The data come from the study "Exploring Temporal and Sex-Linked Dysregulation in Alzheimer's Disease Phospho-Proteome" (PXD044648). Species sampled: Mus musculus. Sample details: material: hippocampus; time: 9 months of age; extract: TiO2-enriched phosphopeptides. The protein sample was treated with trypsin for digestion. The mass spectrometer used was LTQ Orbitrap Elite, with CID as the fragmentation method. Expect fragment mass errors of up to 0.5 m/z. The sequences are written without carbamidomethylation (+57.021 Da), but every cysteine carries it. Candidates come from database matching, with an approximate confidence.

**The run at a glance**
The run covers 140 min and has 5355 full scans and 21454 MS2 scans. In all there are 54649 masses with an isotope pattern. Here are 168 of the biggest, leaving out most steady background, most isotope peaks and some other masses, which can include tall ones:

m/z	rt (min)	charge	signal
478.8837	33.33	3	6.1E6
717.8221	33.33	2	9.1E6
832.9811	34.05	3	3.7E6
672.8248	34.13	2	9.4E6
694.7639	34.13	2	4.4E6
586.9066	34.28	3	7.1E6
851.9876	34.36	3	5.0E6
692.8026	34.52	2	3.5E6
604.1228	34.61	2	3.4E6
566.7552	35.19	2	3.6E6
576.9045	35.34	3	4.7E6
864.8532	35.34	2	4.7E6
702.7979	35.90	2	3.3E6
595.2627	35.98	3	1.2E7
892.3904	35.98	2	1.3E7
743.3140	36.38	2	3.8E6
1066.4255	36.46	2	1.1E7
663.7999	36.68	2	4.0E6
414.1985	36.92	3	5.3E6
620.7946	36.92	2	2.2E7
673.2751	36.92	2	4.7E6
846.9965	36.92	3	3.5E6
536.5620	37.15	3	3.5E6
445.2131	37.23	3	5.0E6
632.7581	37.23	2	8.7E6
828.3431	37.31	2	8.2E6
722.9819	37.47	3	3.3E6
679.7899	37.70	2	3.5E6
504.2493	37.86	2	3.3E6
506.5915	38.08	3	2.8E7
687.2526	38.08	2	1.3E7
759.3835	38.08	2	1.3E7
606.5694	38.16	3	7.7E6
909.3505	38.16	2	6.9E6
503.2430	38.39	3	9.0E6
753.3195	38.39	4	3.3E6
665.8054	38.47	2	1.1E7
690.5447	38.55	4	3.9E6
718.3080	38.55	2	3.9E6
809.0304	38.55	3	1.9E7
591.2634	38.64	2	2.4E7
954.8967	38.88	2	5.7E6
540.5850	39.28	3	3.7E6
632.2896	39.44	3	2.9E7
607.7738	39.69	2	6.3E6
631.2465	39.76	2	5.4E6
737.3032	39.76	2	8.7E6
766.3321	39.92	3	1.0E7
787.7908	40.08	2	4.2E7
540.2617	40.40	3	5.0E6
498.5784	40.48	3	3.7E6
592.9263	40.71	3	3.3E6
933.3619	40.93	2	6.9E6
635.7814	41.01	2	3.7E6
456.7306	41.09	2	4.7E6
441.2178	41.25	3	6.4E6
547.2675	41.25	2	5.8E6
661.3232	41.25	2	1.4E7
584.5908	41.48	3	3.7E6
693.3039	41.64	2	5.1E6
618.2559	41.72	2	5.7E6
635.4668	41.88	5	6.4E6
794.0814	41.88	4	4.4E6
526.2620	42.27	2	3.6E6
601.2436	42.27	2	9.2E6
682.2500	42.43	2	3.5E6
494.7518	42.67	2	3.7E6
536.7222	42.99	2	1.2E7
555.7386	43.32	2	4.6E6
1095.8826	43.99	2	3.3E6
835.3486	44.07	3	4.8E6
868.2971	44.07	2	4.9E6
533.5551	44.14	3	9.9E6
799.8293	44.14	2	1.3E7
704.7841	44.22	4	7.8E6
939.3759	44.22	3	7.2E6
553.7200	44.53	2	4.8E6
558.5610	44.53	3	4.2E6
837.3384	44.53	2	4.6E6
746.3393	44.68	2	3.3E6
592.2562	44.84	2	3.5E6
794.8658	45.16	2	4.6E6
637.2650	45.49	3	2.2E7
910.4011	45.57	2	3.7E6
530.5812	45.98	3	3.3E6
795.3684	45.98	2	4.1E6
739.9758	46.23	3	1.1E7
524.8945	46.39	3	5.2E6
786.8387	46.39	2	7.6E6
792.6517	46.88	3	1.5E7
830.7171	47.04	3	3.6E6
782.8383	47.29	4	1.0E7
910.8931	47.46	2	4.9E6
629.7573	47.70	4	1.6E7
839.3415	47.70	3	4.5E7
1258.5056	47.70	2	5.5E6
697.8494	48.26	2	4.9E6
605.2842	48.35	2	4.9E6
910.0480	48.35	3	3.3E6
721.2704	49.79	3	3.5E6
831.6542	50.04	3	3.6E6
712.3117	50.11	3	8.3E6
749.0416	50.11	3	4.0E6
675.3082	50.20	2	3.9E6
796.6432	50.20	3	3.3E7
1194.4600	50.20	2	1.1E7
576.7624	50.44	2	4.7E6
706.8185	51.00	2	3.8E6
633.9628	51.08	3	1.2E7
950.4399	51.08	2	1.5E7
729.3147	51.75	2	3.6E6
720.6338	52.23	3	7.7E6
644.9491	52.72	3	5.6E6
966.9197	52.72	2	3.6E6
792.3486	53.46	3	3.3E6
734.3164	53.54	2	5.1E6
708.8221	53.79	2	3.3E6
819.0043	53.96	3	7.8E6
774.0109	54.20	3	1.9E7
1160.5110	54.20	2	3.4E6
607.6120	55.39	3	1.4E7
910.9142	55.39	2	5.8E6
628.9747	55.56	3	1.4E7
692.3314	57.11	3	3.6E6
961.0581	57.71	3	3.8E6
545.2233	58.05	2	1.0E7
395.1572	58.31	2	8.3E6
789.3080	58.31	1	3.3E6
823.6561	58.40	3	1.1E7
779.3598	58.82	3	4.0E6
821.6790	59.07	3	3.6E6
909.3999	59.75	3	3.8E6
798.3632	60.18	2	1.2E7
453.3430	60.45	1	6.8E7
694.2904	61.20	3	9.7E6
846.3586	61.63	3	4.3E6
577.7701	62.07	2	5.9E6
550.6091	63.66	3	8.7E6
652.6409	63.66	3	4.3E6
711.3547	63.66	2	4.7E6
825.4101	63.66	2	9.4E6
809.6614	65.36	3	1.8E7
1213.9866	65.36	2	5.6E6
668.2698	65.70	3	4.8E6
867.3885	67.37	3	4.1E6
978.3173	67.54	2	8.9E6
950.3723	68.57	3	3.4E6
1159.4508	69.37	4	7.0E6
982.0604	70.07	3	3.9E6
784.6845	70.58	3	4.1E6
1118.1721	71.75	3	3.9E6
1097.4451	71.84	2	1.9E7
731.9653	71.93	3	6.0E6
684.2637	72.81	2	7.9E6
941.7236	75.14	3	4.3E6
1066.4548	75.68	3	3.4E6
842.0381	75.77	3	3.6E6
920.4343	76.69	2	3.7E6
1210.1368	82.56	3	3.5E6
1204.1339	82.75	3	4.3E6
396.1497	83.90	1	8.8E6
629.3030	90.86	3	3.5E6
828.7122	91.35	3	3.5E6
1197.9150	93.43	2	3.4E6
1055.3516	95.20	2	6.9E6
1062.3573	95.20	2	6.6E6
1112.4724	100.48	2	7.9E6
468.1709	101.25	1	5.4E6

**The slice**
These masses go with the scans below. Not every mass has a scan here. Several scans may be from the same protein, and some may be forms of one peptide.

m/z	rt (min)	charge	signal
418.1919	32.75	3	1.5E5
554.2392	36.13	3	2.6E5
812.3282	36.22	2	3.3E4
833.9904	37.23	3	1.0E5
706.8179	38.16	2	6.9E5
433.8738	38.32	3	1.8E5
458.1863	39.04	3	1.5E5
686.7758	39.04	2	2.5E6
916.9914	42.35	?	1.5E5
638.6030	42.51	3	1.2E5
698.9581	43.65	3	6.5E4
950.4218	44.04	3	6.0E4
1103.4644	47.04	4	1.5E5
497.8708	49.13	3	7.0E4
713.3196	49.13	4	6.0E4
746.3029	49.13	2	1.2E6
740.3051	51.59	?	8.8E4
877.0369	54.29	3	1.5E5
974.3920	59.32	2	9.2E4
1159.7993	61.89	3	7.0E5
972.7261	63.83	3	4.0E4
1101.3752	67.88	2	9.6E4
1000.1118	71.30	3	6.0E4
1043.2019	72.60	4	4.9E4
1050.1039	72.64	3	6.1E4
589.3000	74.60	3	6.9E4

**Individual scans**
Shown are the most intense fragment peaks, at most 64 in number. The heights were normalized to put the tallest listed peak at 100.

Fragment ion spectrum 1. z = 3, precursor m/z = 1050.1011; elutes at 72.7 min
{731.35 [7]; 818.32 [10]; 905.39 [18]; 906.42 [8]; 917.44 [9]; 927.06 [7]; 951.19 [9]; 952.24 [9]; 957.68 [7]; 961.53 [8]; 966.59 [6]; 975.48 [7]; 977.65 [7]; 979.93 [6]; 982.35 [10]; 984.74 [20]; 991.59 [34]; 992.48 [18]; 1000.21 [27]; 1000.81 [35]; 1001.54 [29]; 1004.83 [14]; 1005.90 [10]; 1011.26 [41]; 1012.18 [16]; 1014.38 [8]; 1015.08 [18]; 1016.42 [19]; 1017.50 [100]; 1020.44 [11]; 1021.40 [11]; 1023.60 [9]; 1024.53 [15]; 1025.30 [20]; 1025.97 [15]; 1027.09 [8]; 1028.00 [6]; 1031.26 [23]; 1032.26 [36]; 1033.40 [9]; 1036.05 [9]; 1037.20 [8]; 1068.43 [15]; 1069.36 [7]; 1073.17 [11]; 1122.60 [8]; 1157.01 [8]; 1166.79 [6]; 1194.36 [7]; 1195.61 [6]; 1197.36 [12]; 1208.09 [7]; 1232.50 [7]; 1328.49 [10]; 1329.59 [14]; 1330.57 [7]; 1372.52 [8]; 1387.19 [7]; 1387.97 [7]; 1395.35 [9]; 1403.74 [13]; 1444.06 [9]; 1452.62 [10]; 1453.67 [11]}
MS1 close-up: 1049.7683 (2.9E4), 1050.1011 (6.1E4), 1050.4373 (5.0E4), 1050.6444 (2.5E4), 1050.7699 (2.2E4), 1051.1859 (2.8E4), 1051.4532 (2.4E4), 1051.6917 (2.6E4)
Assigned peaks:
731.35 → y6
818.32 → y7
905.39 → y8
1068.43 → y9
1197.36 → y10
1328.49 → y11
977.65 → y16²⁺
1024.53 → b8
1194.36 → b10
1387.19 → b23²⁺
927.06 → b16-H3PO4²⁺
991.59 → b17-H3PO4²⁺
1073.17 → b18-H3PO4²⁺
1403.74 → b24-H3PO4²⁺
1017.50 → parent-H3PO4³⁺
906.42 → y8 13C
1069.36 → y9 13C
Interpretation: LEETEVRS(ph)VASNQS(ph)EMEYSSLQDMPK via the M+1 peak
Confidence: 25%
Alternatives: LEET(ph)EVRSVASNQS(ph)EMEYSSLQDMPK via the M+1 peak - 25%; LEETEVRS(ph)VAS(ph)NQSEMEYSSLQDMPK via the M+1 peak - 15%; LEET(ph)EVRSVAS(ph)NQSEMEYSSLQDMPK via the M+1 peak - 15%
Too few site-determining ions to place the modification firmly.
Source protein: Cell cycle and apoptosis regulator protein 2 (Ccar2, Q8VDP4), if the peptide is right

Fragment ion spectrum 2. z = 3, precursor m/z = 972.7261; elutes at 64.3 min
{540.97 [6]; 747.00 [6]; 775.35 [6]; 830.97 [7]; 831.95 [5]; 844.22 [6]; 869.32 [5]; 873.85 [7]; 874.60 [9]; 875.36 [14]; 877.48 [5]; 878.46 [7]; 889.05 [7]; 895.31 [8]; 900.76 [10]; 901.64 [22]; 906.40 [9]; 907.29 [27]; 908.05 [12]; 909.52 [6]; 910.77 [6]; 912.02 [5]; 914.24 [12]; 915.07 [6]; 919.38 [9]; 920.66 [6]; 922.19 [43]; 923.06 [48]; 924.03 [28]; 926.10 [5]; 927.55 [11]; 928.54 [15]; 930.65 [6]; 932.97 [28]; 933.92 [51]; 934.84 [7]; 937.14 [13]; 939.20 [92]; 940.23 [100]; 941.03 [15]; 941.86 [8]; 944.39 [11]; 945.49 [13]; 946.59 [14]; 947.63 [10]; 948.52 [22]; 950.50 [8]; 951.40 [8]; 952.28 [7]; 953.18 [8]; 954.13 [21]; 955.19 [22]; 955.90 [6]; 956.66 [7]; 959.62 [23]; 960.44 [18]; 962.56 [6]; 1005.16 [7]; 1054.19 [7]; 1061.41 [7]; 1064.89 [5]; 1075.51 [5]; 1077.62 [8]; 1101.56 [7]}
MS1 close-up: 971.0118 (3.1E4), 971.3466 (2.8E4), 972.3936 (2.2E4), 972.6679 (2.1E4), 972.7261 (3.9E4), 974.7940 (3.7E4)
Assigned peaks: no ion series assigned
Interpretation: none found

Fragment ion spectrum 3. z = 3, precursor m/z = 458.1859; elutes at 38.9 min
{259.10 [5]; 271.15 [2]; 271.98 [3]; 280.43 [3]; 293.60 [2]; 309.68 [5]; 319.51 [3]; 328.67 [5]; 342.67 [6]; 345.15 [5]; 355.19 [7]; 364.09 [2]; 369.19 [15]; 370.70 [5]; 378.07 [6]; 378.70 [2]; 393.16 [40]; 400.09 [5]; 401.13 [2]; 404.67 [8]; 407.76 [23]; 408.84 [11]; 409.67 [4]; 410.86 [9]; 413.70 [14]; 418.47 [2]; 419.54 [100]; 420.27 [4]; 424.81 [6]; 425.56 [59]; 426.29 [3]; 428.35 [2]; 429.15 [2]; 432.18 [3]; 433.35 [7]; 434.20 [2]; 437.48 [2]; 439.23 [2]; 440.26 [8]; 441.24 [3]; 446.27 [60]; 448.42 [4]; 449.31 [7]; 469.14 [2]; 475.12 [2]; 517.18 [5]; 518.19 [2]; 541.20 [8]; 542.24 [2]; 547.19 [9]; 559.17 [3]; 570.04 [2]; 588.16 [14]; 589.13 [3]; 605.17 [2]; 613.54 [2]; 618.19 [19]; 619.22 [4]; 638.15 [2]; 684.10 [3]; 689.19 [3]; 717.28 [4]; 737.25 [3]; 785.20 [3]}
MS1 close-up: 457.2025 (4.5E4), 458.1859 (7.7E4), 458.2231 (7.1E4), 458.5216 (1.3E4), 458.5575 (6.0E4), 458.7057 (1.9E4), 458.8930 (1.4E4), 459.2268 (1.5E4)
Assigned peaks:
517.18 → y5
393.16 → y7²⁺
475.12 → b4
588.16 → b5
419.54 → b7-H2O²⁺
425.56 → parent-H3PO4³⁺
589.13 → b5 13C
Interpretation: QCEGITS(ph)PEGSK
Confidence: 99%
Source protein: Protein phosphatase methylesterase 1 (Ppme1, Q8BVQ5)

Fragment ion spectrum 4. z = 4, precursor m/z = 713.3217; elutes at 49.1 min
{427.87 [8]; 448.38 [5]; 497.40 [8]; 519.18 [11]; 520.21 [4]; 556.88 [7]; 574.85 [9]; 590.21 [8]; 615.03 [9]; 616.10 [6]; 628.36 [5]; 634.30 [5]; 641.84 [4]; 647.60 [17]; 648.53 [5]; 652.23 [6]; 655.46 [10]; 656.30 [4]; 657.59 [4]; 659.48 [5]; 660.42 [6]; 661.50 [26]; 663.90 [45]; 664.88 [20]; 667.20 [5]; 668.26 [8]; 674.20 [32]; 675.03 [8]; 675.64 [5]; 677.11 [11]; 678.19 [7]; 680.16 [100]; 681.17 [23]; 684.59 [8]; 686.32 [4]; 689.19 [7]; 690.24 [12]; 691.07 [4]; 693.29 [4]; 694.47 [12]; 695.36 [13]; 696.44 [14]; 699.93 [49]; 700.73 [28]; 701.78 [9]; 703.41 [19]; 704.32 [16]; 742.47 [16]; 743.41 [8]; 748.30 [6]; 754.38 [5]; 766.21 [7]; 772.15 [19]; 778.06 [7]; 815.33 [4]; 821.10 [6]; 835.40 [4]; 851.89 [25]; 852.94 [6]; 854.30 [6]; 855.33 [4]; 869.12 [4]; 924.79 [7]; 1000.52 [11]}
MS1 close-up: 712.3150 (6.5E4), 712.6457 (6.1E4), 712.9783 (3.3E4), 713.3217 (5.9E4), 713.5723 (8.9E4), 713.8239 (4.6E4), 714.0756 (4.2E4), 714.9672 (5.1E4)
Assigned peaks:
519.18 → y4
590.21 → y5
677.11 → y6
574.85 → y11²⁺
680.16 → y13²⁺
1000.52 → b17²⁺
696.44 → b18³⁺
663.90 → b18-H3PO4³⁺
851.89 → b14²⁺ or b15-H3PO4²⁺
Interpretation: LREQGTES(ph)RSST(ph)PLPTVSSSAENTR
Confidence: 15%
Alternatives: LREQGTES(ph)RS(ph)STPLPTVSSSAENTR - 15%; LREQGTES(ph)RSS(ph)TPLPTVSSSAENTR - 10%; LREQGT(ph)ESRSST(ph)PLPTVSSSAENTR - 5%
Too few site-determining ions to place the modification firmly.
Source protein: Lamina-associated polypeptide 2, isoforms beta/delta/epsilon/gamma (Tmpo, Q61029), if the peptide is right

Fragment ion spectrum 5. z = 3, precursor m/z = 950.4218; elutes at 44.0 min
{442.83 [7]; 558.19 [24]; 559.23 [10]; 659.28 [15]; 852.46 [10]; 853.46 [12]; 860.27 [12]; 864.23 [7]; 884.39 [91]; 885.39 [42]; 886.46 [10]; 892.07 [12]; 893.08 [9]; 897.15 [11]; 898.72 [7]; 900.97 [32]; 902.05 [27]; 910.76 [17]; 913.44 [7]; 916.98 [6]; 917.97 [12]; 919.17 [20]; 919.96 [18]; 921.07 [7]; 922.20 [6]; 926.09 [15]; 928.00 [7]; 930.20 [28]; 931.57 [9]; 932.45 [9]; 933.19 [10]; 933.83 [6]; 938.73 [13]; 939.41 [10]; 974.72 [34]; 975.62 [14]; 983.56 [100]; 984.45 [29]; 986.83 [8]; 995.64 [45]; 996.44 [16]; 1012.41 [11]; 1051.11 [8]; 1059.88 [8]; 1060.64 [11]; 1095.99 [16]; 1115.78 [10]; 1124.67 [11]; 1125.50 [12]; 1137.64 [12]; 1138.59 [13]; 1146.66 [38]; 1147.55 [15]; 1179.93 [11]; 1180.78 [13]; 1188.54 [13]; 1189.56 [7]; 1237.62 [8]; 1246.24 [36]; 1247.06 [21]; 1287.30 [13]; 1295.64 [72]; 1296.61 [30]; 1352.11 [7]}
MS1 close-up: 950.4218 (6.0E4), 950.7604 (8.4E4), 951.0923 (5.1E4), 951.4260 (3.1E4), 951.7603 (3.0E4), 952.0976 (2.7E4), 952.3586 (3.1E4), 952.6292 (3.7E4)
Assigned peaks:
558.19 → y5
659.28 → y6
884.39 → y8
442.83 → y8²⁺
1012.41 → y9
995.64 → y17²⁺
1059.88 → y18²⁺
1124.67 → y19²⁺
1188.54 → y20²⁺
1246.24 → y21²⁺
1295.64 → y22²⁺
864.23 → y22³⁺
860.27 → b7
983.56 → b16²⁺
1095.99 → b18²⁺
1146.66 → b19²⁺
1352.11 → b23²⁺
1051.11 → y18-H2O²⁺
939.41 → b8-H2O
1137.64 → b19-H2O²⁺
559.23 → y5 13C
885.39 → y8 13C
Interpretation: MQVDQEEPHTEEQQQQPQTPAENK
Confidence: 90%
Source protein: Heat shock 70 kDa protein 4 (Hspa4, Q61316)

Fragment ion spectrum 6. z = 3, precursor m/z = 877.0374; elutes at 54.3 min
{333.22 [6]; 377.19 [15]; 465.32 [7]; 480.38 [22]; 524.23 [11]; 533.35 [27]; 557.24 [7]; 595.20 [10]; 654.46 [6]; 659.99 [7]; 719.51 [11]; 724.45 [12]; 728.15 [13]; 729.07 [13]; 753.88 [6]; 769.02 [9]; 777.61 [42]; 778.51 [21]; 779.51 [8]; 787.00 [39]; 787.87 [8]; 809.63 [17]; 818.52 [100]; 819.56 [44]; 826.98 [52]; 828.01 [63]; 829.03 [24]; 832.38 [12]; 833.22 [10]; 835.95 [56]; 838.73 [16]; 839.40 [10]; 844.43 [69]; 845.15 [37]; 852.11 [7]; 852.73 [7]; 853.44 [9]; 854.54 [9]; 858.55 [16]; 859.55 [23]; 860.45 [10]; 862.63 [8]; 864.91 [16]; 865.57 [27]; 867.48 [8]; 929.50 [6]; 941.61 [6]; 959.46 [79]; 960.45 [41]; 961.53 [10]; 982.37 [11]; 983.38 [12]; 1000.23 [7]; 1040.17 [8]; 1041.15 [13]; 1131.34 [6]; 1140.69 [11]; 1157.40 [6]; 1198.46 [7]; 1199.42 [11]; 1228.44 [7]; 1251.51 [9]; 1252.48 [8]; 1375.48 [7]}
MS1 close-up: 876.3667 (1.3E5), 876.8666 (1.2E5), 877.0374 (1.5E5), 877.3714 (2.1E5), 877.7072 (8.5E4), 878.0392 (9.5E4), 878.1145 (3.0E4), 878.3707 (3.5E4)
Assigned peaks:
333.22 → y3
533.35 → y5
862.63 → y8
959.46 → y9
480.38 → y9²⁺
659.99 → y13²⁺
557.24 → b5
728.15 → b14²⁺
835.95 → b16²⁺
719.51 → b14-H2O²⁺
787.00 → b16-H3PO4²⁺
826.98 → b16-H2O²⁺
1000.23 → b20-H3PO4²⁺
983.38 → b19-H2O²⁺ or a9
960.45 → y9 13C
Interpretation: RDGVEDGDS(ph)QGDGSSQPDTISIASR
Confidence: 55%
Alternatives: RDGVEDGDSQGDGS(ph)SQPDTISIASR - 30%; RDGVEDGDSQGDGSS(ph)QPDTISIASR - 10%
Too few site-determining ions to place the modification firmly.
Source protein: Kalirin (Kalrn, A2CG49)

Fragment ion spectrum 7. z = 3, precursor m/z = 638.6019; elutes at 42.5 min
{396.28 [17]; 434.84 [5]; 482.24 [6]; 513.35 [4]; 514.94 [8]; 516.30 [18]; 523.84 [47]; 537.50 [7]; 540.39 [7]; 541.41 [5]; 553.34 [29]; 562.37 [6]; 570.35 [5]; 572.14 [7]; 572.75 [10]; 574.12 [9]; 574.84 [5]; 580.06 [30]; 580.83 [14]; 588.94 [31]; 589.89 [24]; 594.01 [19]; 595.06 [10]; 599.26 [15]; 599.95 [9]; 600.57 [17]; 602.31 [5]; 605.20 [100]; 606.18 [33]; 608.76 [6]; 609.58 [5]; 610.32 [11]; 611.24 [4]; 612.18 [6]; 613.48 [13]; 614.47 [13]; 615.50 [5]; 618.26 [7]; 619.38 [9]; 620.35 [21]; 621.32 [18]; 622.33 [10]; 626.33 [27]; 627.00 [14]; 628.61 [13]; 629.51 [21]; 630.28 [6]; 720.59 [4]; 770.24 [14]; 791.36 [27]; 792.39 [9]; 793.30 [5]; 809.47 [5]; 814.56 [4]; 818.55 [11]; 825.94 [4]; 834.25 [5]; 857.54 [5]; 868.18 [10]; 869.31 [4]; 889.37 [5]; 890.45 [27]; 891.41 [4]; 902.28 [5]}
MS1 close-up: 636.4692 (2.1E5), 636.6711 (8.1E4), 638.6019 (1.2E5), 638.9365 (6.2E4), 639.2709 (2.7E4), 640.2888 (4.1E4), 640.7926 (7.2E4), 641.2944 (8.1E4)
Assigned peaks: no ion series assigned
Interpretation: not identified

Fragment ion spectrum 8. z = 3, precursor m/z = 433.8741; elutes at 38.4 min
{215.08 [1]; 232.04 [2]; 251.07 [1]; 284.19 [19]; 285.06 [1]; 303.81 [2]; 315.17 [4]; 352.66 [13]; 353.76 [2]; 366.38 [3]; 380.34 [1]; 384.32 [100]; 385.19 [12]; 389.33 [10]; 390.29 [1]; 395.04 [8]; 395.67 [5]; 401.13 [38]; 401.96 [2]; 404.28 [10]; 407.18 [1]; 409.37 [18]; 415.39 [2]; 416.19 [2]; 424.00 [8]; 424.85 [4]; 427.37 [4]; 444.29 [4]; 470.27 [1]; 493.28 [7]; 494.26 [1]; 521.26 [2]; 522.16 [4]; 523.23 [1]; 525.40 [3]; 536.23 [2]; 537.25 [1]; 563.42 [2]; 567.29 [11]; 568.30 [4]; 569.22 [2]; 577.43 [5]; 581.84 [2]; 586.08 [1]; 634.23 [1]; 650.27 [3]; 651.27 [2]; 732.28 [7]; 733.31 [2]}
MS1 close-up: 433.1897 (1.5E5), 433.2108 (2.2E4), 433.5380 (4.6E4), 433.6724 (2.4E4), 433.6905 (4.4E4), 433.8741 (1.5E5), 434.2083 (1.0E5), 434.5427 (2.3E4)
Assigned peaks:
315.17 → y3
404.28 → y7²⁺
525.40 → y9²⁺
581.84 → y10²⁺
366.38 → b6²⁺
577.43 → b10²⁺
384.32 → y4-H3PO4
444.29 → b8-H3PO4²⁺
352.66 → b10-H3PO4³⁺
401.13 → parent-H3PO4³⁺
385.19 → y4-H3PO4 13C
Interpretation: HLLETHSS(ph)PAK
Confidence: 75%
Alternatives: HLLETHS(ph)SPAK - 25%
Too few site-determining ions to place the modification firmly.
Source protein: Aftiphilin (Aftph, Q80WT5)

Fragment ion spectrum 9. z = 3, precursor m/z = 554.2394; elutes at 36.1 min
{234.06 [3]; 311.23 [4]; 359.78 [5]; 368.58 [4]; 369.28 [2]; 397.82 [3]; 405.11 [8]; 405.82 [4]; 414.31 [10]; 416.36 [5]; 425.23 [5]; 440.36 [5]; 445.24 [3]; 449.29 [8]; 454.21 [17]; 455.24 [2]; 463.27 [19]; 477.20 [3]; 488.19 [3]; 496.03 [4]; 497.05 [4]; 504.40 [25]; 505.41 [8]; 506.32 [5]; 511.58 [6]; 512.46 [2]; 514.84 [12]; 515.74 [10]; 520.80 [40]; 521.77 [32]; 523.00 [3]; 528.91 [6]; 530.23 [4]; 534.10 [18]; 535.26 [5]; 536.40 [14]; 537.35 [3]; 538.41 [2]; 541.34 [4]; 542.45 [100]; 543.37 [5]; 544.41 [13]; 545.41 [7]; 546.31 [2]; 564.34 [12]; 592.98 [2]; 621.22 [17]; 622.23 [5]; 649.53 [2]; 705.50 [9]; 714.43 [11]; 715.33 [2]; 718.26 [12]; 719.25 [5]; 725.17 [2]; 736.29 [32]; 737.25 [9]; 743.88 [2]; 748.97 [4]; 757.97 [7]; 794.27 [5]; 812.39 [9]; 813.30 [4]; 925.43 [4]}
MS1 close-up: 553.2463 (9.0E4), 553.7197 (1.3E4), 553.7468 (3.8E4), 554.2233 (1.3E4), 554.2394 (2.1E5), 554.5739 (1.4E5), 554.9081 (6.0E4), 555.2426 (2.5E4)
Assigned peaks:
234.06 → y2
477.20 → y4
534.10 → y5
621.22 → y6
736.29 → y7
425.23 → y8²⁺
725.17 → b7
812.39 → b8
925.43 → b9
463.27 → b9²⁺
520.80 → b10²⁺
564.34 → b11²⁺
414.31 → b9-H3PO4²⁺
454.21 → b9-H2O²⁺
705.50 → b14-H2O²⁺
714.43 → b14²⁺ or y14-H2O²⁺
718.26 → y7-H2O or y15-H3PO4²⁺
535.26 → y5 13C
622.23 → y6 13C
737.25 → y7 13C
813.30 → b8 13C
Interpretation: KSS(ph)PSTGSLDSGNESK
Confidence: 60%
Alternatives: KS(ph)SPSTGSLDSGNESK - 15%; KSSPS(ph)TGSLDSGNESK - 15%; KSSPST(ph)GSLDSGNESK - 5%
Too few site-determining ions to place the modification firmly.
Source protein: Arf-GAP with coiled-coil, ANK repeat and PH domain-containing protein 2 (Acap2, Q6ZQK5)

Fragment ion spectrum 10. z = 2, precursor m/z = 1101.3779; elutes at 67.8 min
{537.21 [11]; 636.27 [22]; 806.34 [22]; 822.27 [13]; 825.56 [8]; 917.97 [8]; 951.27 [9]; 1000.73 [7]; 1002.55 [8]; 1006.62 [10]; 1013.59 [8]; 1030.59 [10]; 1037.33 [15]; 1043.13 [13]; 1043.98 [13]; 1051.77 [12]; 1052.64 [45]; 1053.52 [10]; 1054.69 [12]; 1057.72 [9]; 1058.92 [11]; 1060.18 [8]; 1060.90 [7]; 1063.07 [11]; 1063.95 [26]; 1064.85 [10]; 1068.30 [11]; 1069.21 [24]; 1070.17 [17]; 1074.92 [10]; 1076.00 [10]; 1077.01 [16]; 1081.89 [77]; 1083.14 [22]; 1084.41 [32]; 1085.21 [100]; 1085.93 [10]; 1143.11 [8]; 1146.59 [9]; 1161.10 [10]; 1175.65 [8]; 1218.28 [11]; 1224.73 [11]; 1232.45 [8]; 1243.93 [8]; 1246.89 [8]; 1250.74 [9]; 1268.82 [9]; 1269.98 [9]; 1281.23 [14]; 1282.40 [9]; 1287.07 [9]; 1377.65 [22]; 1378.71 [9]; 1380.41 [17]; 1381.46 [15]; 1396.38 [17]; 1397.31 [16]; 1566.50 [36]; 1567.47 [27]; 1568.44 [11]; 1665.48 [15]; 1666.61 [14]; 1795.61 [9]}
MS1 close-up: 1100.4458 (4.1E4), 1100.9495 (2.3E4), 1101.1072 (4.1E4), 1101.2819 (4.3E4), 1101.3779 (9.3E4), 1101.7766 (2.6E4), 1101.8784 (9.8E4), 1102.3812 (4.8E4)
Assigned peaks:
822.27 → y7
951.27 → y8
1281.23 → y10
1396.38 → y11
1566.50 → y13
1665.48 → y14
537.21 → b4
636.27 → b5
806.34 → b7
1380.41 → b11
1052.64 → parent-H3PO4²⁺
1381.46 → b11 13C
1397.31 → y11 13C
1567.47 → y13 13C
1666.61 → y14 13C
Interpretation: DYEEVGIDS(ph)YEDEDEGEE
Confidence: 85%
Alternatives: DYEEVGIDSY(ph)EDEDEGEE - 5%
Too few site-determining ions to place the modification firmly.
Source protein: Tubulin alpha-4A chain (Tuba4a, P68368)

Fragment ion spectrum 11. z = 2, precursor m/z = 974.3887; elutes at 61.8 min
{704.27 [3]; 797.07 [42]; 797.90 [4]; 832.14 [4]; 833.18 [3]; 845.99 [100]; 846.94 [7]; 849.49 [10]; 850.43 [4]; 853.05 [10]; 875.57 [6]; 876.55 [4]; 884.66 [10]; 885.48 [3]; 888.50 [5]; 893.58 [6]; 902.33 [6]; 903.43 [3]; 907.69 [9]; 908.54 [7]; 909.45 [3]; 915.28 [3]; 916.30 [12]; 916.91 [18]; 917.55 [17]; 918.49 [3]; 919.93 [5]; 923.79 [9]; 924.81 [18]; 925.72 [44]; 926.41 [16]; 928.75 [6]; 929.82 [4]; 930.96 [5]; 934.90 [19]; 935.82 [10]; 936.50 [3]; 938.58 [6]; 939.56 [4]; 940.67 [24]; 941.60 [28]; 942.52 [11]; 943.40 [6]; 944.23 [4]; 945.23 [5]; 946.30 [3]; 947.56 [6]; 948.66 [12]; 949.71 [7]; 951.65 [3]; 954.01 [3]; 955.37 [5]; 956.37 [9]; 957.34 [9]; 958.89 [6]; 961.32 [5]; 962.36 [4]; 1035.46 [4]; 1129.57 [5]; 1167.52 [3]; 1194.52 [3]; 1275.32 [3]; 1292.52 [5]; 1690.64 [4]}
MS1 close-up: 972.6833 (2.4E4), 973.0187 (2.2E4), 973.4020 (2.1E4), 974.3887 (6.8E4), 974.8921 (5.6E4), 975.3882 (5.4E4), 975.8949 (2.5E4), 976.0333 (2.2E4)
Assigned peaks:
704.27 → y6
1129.57 → y9
1292.52 → y10
1690.64 → y14
845.99 → y14²⁺
1194.52 → y10-H3PO4
888.50 → b8-H3PO4
1275.32 → b11-H3PO4
797.07 → y14-H3PO4²⁺ or y13²⁺
925.72 → parent-H3PO4²⁺
Interpretation: EQPGDEYS(ph)EEEESVLK
Confidence: 85%
Alternatives: EQPGDEYSEEEES(ph)VLK - 10%
Too few site-determining ions to place the modification firmly.
Source protein: Serine/threonine-protein kinase Nek1 (Nek1, P51954)

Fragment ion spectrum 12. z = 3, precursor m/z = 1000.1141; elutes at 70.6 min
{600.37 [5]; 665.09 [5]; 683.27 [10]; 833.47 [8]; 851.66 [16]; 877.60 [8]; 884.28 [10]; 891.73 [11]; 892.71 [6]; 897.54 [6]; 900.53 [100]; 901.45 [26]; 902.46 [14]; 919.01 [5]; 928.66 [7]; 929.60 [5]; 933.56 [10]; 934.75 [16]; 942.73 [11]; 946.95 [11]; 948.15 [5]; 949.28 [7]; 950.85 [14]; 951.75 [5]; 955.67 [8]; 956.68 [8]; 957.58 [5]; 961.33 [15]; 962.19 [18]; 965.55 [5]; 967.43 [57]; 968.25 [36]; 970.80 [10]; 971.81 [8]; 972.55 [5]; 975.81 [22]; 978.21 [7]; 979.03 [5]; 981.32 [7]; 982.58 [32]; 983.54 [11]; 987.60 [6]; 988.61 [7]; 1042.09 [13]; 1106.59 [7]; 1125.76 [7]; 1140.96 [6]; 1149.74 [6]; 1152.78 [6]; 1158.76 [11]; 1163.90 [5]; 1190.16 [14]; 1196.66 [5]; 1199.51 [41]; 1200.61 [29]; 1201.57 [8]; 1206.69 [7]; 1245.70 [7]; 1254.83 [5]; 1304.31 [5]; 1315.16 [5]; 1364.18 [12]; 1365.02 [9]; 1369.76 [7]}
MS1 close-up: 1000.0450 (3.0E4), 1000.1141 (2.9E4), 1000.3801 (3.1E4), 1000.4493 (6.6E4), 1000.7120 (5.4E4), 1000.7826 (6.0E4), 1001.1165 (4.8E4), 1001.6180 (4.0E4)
Assigned peaks: no ion series assigned
Interpretation: no confident match

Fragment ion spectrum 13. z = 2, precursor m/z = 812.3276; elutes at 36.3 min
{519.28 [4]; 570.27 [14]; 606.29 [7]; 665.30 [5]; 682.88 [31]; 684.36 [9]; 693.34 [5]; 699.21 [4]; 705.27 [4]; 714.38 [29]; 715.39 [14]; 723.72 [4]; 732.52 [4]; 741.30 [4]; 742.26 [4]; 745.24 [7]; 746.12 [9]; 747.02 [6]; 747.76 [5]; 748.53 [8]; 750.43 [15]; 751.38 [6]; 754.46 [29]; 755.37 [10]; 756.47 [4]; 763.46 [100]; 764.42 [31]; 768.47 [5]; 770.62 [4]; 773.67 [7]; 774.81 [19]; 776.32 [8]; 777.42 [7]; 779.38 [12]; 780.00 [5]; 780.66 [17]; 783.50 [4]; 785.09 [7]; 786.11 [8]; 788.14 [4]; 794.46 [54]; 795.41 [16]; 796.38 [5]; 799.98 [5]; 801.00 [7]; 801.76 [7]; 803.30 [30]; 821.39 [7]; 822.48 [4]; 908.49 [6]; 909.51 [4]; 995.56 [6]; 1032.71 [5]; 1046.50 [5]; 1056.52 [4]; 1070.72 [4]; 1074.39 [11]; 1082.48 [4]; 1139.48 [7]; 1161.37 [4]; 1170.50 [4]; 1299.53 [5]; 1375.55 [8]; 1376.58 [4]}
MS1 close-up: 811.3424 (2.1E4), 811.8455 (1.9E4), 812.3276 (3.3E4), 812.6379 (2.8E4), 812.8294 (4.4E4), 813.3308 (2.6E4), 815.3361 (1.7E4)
Assigned peaks:
519.28 → y5
606.29 → y6
693.34 → y7
750.43 → y8
821.39 → y9
908.49 → y10
995.56 → y11
1082.48 → y12
732.52 → y8-H2O
684.36 → y15-H3PO4²⁺
705.27 → b8-H3PO4
776.32 → b9-H3PO4
763.46 → parent-H3PO4²⁺
751.38 → y8 13C
822.48 → y9 13C
909.51 → y10 13C
Interpretation: TGS(ph)ESSSSAGSSGSLSR
Confidence: 45%
Alternatives: TGSES(ph)SSSAGSSGSLSR - 35%; T(ph)GSESSSSAGSSGSLSR - 10%; TGSESS(ph)SSAGSSGSLSR - 5%
Too few site-determining ions to place the modification firmly.
Source protein: cAMP-regulated phosphoprotein 21 (Arpp21, Q9DCB4)

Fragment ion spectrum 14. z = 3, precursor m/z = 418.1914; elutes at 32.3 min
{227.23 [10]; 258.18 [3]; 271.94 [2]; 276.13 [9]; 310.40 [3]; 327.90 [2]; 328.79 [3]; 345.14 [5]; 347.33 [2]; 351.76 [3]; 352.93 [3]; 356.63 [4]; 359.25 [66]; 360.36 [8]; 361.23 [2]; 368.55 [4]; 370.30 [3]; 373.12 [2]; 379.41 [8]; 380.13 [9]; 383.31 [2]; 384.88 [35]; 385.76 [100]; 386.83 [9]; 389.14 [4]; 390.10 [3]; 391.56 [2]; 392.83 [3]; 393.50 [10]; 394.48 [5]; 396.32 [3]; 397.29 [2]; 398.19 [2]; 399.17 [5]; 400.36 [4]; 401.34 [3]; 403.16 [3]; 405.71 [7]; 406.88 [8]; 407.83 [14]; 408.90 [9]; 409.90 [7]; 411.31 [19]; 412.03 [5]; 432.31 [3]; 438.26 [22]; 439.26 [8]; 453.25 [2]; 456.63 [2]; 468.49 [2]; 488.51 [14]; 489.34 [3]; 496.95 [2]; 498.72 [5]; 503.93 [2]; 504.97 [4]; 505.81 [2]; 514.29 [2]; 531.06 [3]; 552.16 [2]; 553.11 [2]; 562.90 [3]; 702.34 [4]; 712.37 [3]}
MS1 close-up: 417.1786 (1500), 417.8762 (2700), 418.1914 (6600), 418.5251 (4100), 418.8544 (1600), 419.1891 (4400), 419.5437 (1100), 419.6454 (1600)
Assigned peaks: no ion series assigned
Interpretation: unassigned

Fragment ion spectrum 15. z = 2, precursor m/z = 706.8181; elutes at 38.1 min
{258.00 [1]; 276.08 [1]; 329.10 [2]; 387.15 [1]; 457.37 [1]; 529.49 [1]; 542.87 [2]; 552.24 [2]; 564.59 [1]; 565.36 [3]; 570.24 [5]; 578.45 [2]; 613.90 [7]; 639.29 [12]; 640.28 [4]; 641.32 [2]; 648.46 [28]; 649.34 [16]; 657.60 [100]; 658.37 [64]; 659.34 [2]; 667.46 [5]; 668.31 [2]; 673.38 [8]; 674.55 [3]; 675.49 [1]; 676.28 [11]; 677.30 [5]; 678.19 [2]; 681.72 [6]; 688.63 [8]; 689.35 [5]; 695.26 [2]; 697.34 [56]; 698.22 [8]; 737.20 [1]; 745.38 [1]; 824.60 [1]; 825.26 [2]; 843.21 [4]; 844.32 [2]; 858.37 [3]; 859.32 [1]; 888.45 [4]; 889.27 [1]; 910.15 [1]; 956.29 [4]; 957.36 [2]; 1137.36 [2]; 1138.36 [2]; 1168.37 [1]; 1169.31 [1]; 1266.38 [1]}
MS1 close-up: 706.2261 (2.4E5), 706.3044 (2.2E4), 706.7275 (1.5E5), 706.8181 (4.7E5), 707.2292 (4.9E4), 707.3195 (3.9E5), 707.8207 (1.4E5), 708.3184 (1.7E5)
Assigned peaks:
276.08 → y2
676.28 → y6
843.21 → y7
956.29 → y8
578.45 → y10²⁺
613.90 → y11²⁺
570.24 → b6
737.20 → b7
1137.36 → b11
825.26 → y7-H2O
858.37 → y8-H3PO4
639.29 → b7-H3PO4
1168.37 → b12-H3PO4
657.60 → parent-H3PO4²⁺
697.34 → parent-H2O²⁺
640.28 → b7-H3PO4 13C
677.30 → y6 13C
844.32 → y7 13C
859.32 → y8-H3PO4 13C
957.36 → y8 13C
1169.31 → b12-H3PO4 13C
Interpretation: GEAAKLS(ph)PSSEEK
Confidence: 35%
Alternatives: GEAAKLSPS(ph)SEEK - 35%; GEAAKLSPSS(ph)EEK - 30%
Too few site-determining ions to place the modification firmly.
Source protein: DnaJ homolog subfamily B member 2 (Dnajb2, Q9QYI5)

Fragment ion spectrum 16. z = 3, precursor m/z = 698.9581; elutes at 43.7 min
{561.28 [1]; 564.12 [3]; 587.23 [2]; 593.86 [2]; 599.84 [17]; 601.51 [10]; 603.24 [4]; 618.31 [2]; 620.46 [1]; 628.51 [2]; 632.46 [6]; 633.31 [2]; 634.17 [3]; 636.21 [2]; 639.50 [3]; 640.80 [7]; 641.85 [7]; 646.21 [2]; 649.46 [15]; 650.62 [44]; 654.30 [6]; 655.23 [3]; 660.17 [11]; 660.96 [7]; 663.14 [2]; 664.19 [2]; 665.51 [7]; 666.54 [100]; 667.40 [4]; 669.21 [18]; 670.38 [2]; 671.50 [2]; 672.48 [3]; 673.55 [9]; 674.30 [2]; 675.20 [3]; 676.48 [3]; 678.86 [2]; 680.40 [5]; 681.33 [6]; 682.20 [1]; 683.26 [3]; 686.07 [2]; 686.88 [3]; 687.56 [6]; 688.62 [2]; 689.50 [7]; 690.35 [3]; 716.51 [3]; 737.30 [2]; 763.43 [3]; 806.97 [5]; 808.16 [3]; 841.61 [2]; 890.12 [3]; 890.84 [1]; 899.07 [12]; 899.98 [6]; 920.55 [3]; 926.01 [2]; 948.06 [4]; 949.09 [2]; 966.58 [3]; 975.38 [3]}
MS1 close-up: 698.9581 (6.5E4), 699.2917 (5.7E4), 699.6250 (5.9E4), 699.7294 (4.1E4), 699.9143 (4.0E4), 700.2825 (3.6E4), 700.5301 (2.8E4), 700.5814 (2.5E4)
Assigned peaks:
603.24 → y6
716.51 → y7
650.62 → b18³⁺
899.07 → y17-H3PO4²⁺
599.84 → y17-H3PO4³⁺
666.54 → parent-H3PO4³⁺
Interpretation: AEDS(ph)SEGHEEEVLGGRGEK
Confidence: 85%
Alternatives: AEDSS(ph)EGHEEEVLGGRGEK - 10%
Too few site-determining ions to place the modification firmly.
Source protein: Receptor-type tyrosine-protein phosphatase-like N (Ptprn, Q60673)

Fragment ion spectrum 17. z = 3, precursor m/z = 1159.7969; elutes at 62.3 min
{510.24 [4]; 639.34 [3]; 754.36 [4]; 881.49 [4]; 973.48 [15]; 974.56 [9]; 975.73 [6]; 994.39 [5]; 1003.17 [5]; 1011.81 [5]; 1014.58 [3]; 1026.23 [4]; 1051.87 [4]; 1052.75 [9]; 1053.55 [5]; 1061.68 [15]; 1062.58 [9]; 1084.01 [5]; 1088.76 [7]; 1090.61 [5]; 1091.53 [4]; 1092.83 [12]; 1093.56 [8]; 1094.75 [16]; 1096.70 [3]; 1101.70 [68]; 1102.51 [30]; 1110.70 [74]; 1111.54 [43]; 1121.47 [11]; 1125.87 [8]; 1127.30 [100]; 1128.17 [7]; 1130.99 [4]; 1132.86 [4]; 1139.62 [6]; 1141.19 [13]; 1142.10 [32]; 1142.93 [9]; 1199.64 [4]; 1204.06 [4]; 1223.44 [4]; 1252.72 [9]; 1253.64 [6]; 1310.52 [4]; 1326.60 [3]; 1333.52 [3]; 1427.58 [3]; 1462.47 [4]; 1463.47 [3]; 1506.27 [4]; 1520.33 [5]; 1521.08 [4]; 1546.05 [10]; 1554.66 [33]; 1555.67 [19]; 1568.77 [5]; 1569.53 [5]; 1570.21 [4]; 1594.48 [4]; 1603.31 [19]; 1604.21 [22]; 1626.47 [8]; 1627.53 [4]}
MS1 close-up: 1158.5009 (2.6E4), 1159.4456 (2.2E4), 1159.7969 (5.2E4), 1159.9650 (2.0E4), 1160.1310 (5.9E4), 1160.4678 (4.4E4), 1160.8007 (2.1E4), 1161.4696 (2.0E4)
Assigned peaks:
881.49 → y7
1326.60 → y10
1139.62 → y18²⁺
1252.72 → y20²⁺
1568.77 → y26²⁺
973.48 → b9
1199.64 → b11
1546.05 → b26²⁺
1603.31 → b27²⁺
1101.70 → b28³⁺
1052.75 → b10-H2O
1110.70 → b20-H3PO4²⁺
1127.30 → parent-H3PO4³⁺
974.56 → b9 13C
Interpretation: VQIPVSHPDPEPVS(ph)DNEDDS(ph)YDEEVHDPR via the M+1 peak
Confidence: 45%
Alternatives: VQIPVSHPDPEPVSDN(deam)EDDS(ph)Y(ph)DEEVHDPR - 20%; VQIPVSHPDPEPVS(ph)DNEDDSY(ph)DEEVHDPR via the M+1 peak - 10%
Source protein: Tight junction protein 1 (Tjp1, P39447), if the peptide is right

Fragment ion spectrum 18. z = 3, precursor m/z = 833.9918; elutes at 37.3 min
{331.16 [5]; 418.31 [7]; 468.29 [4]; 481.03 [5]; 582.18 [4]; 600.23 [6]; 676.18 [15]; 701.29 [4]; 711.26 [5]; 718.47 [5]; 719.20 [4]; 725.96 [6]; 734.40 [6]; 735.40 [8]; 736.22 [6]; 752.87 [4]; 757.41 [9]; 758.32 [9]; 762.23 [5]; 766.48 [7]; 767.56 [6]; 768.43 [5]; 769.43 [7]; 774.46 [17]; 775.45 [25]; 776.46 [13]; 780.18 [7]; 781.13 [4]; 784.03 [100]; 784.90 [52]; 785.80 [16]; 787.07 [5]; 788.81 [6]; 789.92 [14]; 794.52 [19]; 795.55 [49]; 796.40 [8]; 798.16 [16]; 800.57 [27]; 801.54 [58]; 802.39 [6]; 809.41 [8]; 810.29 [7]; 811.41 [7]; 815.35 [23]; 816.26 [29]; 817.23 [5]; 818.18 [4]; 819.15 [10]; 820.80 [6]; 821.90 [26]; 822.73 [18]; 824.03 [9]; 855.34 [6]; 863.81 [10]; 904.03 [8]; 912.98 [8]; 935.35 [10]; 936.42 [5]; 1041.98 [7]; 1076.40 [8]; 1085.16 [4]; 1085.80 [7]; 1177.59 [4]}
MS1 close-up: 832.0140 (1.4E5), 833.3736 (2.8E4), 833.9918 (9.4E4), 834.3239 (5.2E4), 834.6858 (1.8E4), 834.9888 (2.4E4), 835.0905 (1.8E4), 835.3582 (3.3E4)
Assigned peaks:
331.16 → y3
418.31 → y4
676.18 → y7
1076.40 → b9
912.98 → b16²⁺
1041.98 → b19²⁺
1177.59 → b22²⁺
701.29 → b6-NH3
735.40 → b7-H3PO4
815.35 → b7-H2O
816.26 → b7-NH3
734.40 → b14-H3PO4²⁺
774.46 → b14-H2O²⁺
784.03 → b15-H3PO4²⁺
824.03 → b15-H2O²⁺
863.81 → b16-H3PO4²⁺
904.03 → b16-H2O²⁺
1085.16 → b21-H3PO4²⁺
935.35 → y9 or y18²⁺
801.54 → parent-H3PO4³⁺
817.23 → b7-NH3 13C
Interpretation: HT(ph)PNTSDNEGSDTEVCGSNSPSK
Confidence: 40%
Alternatives: HTPNTSDNEGS(ph)DTEVCGSNSPSK - 20%; HTPNTS(ph)DNEGSDTEVCGSNSPSK - 15%; HTPNT(ph)SDNEGSDTEVCGSNSPSK - 10%
Too few site-determining ions to place the modification firmly.
Source protein: PDZ domain-containing protein 8 (Pdzd8, B9EJ80), if the peptide is right

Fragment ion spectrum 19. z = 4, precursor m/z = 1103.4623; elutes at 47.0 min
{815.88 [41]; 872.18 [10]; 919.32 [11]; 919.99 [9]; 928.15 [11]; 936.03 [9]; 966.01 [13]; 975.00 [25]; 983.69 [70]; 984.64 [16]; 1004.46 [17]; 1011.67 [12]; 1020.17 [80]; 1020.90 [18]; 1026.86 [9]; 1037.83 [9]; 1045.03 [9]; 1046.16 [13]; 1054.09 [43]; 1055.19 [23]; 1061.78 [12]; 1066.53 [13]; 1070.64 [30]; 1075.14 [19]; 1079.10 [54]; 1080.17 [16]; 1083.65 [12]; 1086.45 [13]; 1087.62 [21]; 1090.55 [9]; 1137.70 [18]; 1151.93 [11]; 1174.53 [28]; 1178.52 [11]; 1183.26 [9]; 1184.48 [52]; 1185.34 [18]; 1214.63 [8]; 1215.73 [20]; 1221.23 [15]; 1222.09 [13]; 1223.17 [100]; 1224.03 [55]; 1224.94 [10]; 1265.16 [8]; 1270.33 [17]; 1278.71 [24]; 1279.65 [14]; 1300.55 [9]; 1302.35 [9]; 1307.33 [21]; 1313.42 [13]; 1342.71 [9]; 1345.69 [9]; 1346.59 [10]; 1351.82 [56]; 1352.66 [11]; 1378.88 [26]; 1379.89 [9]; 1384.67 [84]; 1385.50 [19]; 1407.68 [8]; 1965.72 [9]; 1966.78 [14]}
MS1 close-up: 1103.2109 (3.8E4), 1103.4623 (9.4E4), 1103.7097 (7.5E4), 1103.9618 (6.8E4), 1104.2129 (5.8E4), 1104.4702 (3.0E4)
Assigned peaks:
1083.65 → y10
936.03 → y17²⁺
1020.17 → y19²⁺
1174.53 → y21²⁺
1223.17 → y22²⁺
815.88 → y22³⁺
1184.48 → y31³⁺
1384.67 → y36³⁺
919.32 → b15²⁺
1965.72 → b16
983.69 → b16²⁺
1137.70 → b19-H3PO4²⁺
1270.33 → y33³⁺ or b21²⁺
1079.10 → parent-H3PO4⁴⁺
1966.78 → b16 13C
Interpretation: MQVDQEEPHTEEQQQQPQT(ph)PAENKAESEEM(ox)ETSQAGSK via the M+1 peak
Confidence: 70%
Source protein: Heat shock 70 kDa protein 4 (Hspa4, Q61316), if the peptide is right

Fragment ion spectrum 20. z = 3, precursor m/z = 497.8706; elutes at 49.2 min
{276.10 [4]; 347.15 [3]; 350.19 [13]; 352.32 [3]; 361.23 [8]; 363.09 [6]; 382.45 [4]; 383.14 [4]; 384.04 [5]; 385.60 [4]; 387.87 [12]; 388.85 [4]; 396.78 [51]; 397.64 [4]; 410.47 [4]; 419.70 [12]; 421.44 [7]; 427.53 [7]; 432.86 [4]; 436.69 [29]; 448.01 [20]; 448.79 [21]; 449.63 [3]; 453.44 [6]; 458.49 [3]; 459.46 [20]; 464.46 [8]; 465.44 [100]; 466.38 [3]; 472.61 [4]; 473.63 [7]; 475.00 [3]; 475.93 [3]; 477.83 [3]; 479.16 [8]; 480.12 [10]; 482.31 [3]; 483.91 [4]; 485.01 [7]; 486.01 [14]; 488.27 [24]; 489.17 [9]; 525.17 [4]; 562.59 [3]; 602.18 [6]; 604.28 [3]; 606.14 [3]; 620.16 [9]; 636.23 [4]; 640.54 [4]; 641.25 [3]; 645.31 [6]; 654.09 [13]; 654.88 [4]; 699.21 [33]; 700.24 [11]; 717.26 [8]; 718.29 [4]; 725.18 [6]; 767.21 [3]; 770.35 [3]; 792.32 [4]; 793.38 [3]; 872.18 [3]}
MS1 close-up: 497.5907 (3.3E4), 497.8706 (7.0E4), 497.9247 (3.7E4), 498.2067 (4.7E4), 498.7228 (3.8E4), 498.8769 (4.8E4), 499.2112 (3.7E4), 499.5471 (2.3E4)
Assigned peaks:
525.17 → y5
654.09 → y6
436.69 → y8²⁺
486.01 → y9²⁺
347.15 → b4
620.16 → b7
767.21 → b8
419.70 → b9²⁺
387.87 → y8-H3PO4²⁺
465.44 → parent-H3PO4³⁺
Interpretation: DSGSSSVFAES(ph)PGGK
Confidence: 99%
Source protein: SRC kinase signaling inhibitor 1 (Srcin1, Q9QWI6)

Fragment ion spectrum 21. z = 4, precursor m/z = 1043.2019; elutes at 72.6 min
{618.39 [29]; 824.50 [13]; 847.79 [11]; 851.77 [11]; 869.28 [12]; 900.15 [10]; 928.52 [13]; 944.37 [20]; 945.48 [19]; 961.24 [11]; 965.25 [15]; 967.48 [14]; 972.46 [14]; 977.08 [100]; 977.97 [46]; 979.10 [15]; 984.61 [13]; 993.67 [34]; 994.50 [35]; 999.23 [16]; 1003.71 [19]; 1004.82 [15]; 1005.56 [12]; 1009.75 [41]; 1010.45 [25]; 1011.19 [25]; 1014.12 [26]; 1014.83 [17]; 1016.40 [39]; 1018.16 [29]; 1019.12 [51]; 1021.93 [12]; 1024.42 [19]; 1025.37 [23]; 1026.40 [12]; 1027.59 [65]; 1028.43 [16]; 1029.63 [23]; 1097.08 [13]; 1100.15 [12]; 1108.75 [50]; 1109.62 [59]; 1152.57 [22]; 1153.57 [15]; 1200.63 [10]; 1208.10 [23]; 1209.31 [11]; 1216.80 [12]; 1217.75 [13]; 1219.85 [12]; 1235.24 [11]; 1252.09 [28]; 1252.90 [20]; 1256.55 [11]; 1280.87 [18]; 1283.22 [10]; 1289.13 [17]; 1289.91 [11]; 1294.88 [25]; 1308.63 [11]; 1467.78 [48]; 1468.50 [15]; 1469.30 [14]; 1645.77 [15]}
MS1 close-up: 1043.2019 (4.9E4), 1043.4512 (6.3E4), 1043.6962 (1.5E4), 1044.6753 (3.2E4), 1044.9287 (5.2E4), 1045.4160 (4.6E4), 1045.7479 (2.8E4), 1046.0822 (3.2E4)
Assigned peaks: no ion series assigned
Interpretation: none found

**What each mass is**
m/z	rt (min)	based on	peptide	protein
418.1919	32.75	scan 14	unknown	-
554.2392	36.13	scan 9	KSS(ph)PSTGSLDSGNESK (site uncertain)	Acap2
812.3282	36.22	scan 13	TGS(ph)ESSSSAGSSGSLSR (site uncertain)	Arpp21
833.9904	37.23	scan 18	HT(ph)PNTSDNEGSDTEVCGSNSPSK (only a guess)	Pdzd8, if the peptide is right
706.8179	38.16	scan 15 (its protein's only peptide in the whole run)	GEAAKLS(ph)PSSEEK (site uncertain)	Dnajb2 (rests on one peptide)
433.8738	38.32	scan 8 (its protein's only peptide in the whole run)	HLLETHSS(ph)PAK (site uncertain)	Aftph (rests on one peptide)
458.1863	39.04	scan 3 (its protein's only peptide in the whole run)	QCEGITS(ph)PEGSK	Ppme1 (rests on one peptide)
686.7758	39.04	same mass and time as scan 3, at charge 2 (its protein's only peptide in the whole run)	QCEGITS(ph)PEGSK	Ppme1 (rests on one peptide)
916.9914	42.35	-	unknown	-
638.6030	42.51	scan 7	unknown	-
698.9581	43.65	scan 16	AEDS(ph)SEGHEEEVLGGRGEK (site uncertain)	Ptprn
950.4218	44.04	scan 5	MQVDQEEPHTEEQQQQPQTPAENK	Hspa4
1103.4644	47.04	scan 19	MQVDQEEPHTEEQQQQPQT(ph)PAENKAESEEM(ox)ETSQAGSK via the M+1 peak (uncertain)	Hspa4, if the peptide is right
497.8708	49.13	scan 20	DSGSSSVFAES(ph)PGGK	Srcin1
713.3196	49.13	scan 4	LREQGTES(ph)RSST(ph)PLPTVSSSAENTR (only a guess)	Tmpo, if the peptide is right
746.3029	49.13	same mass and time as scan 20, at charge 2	DSGSSSVFAES(ph)PGGK	Srcin1
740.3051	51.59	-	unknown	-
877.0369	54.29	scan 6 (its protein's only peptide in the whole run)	RDGVEDGDS(ph)QGDGSSQPDTISIASR (site uncertain)	Kalrn (rests on one peptide)
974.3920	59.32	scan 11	EQPGDEYS(ph)EEEESVLK (site uncertain)	Nek1
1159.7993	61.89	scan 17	VQIPVSHPDPEPVS(ph)DNEDDS(ph)YDEEVHDPR via the M+1 peak (only a guess)	Tjp1, if the peptide is right
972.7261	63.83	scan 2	unknown	-
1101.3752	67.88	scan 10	DYEEVGIDS(ph)YEDEDEGEE (site uncertain)	Tuba4a
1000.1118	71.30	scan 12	unknown	-
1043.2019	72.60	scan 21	unknown	-
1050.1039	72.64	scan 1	LEETEVRS(ph)VASNQS(ph)EMEYSSLQDMPK via the M+1 peak (only a guess)	Ccar2, if the peptide is right
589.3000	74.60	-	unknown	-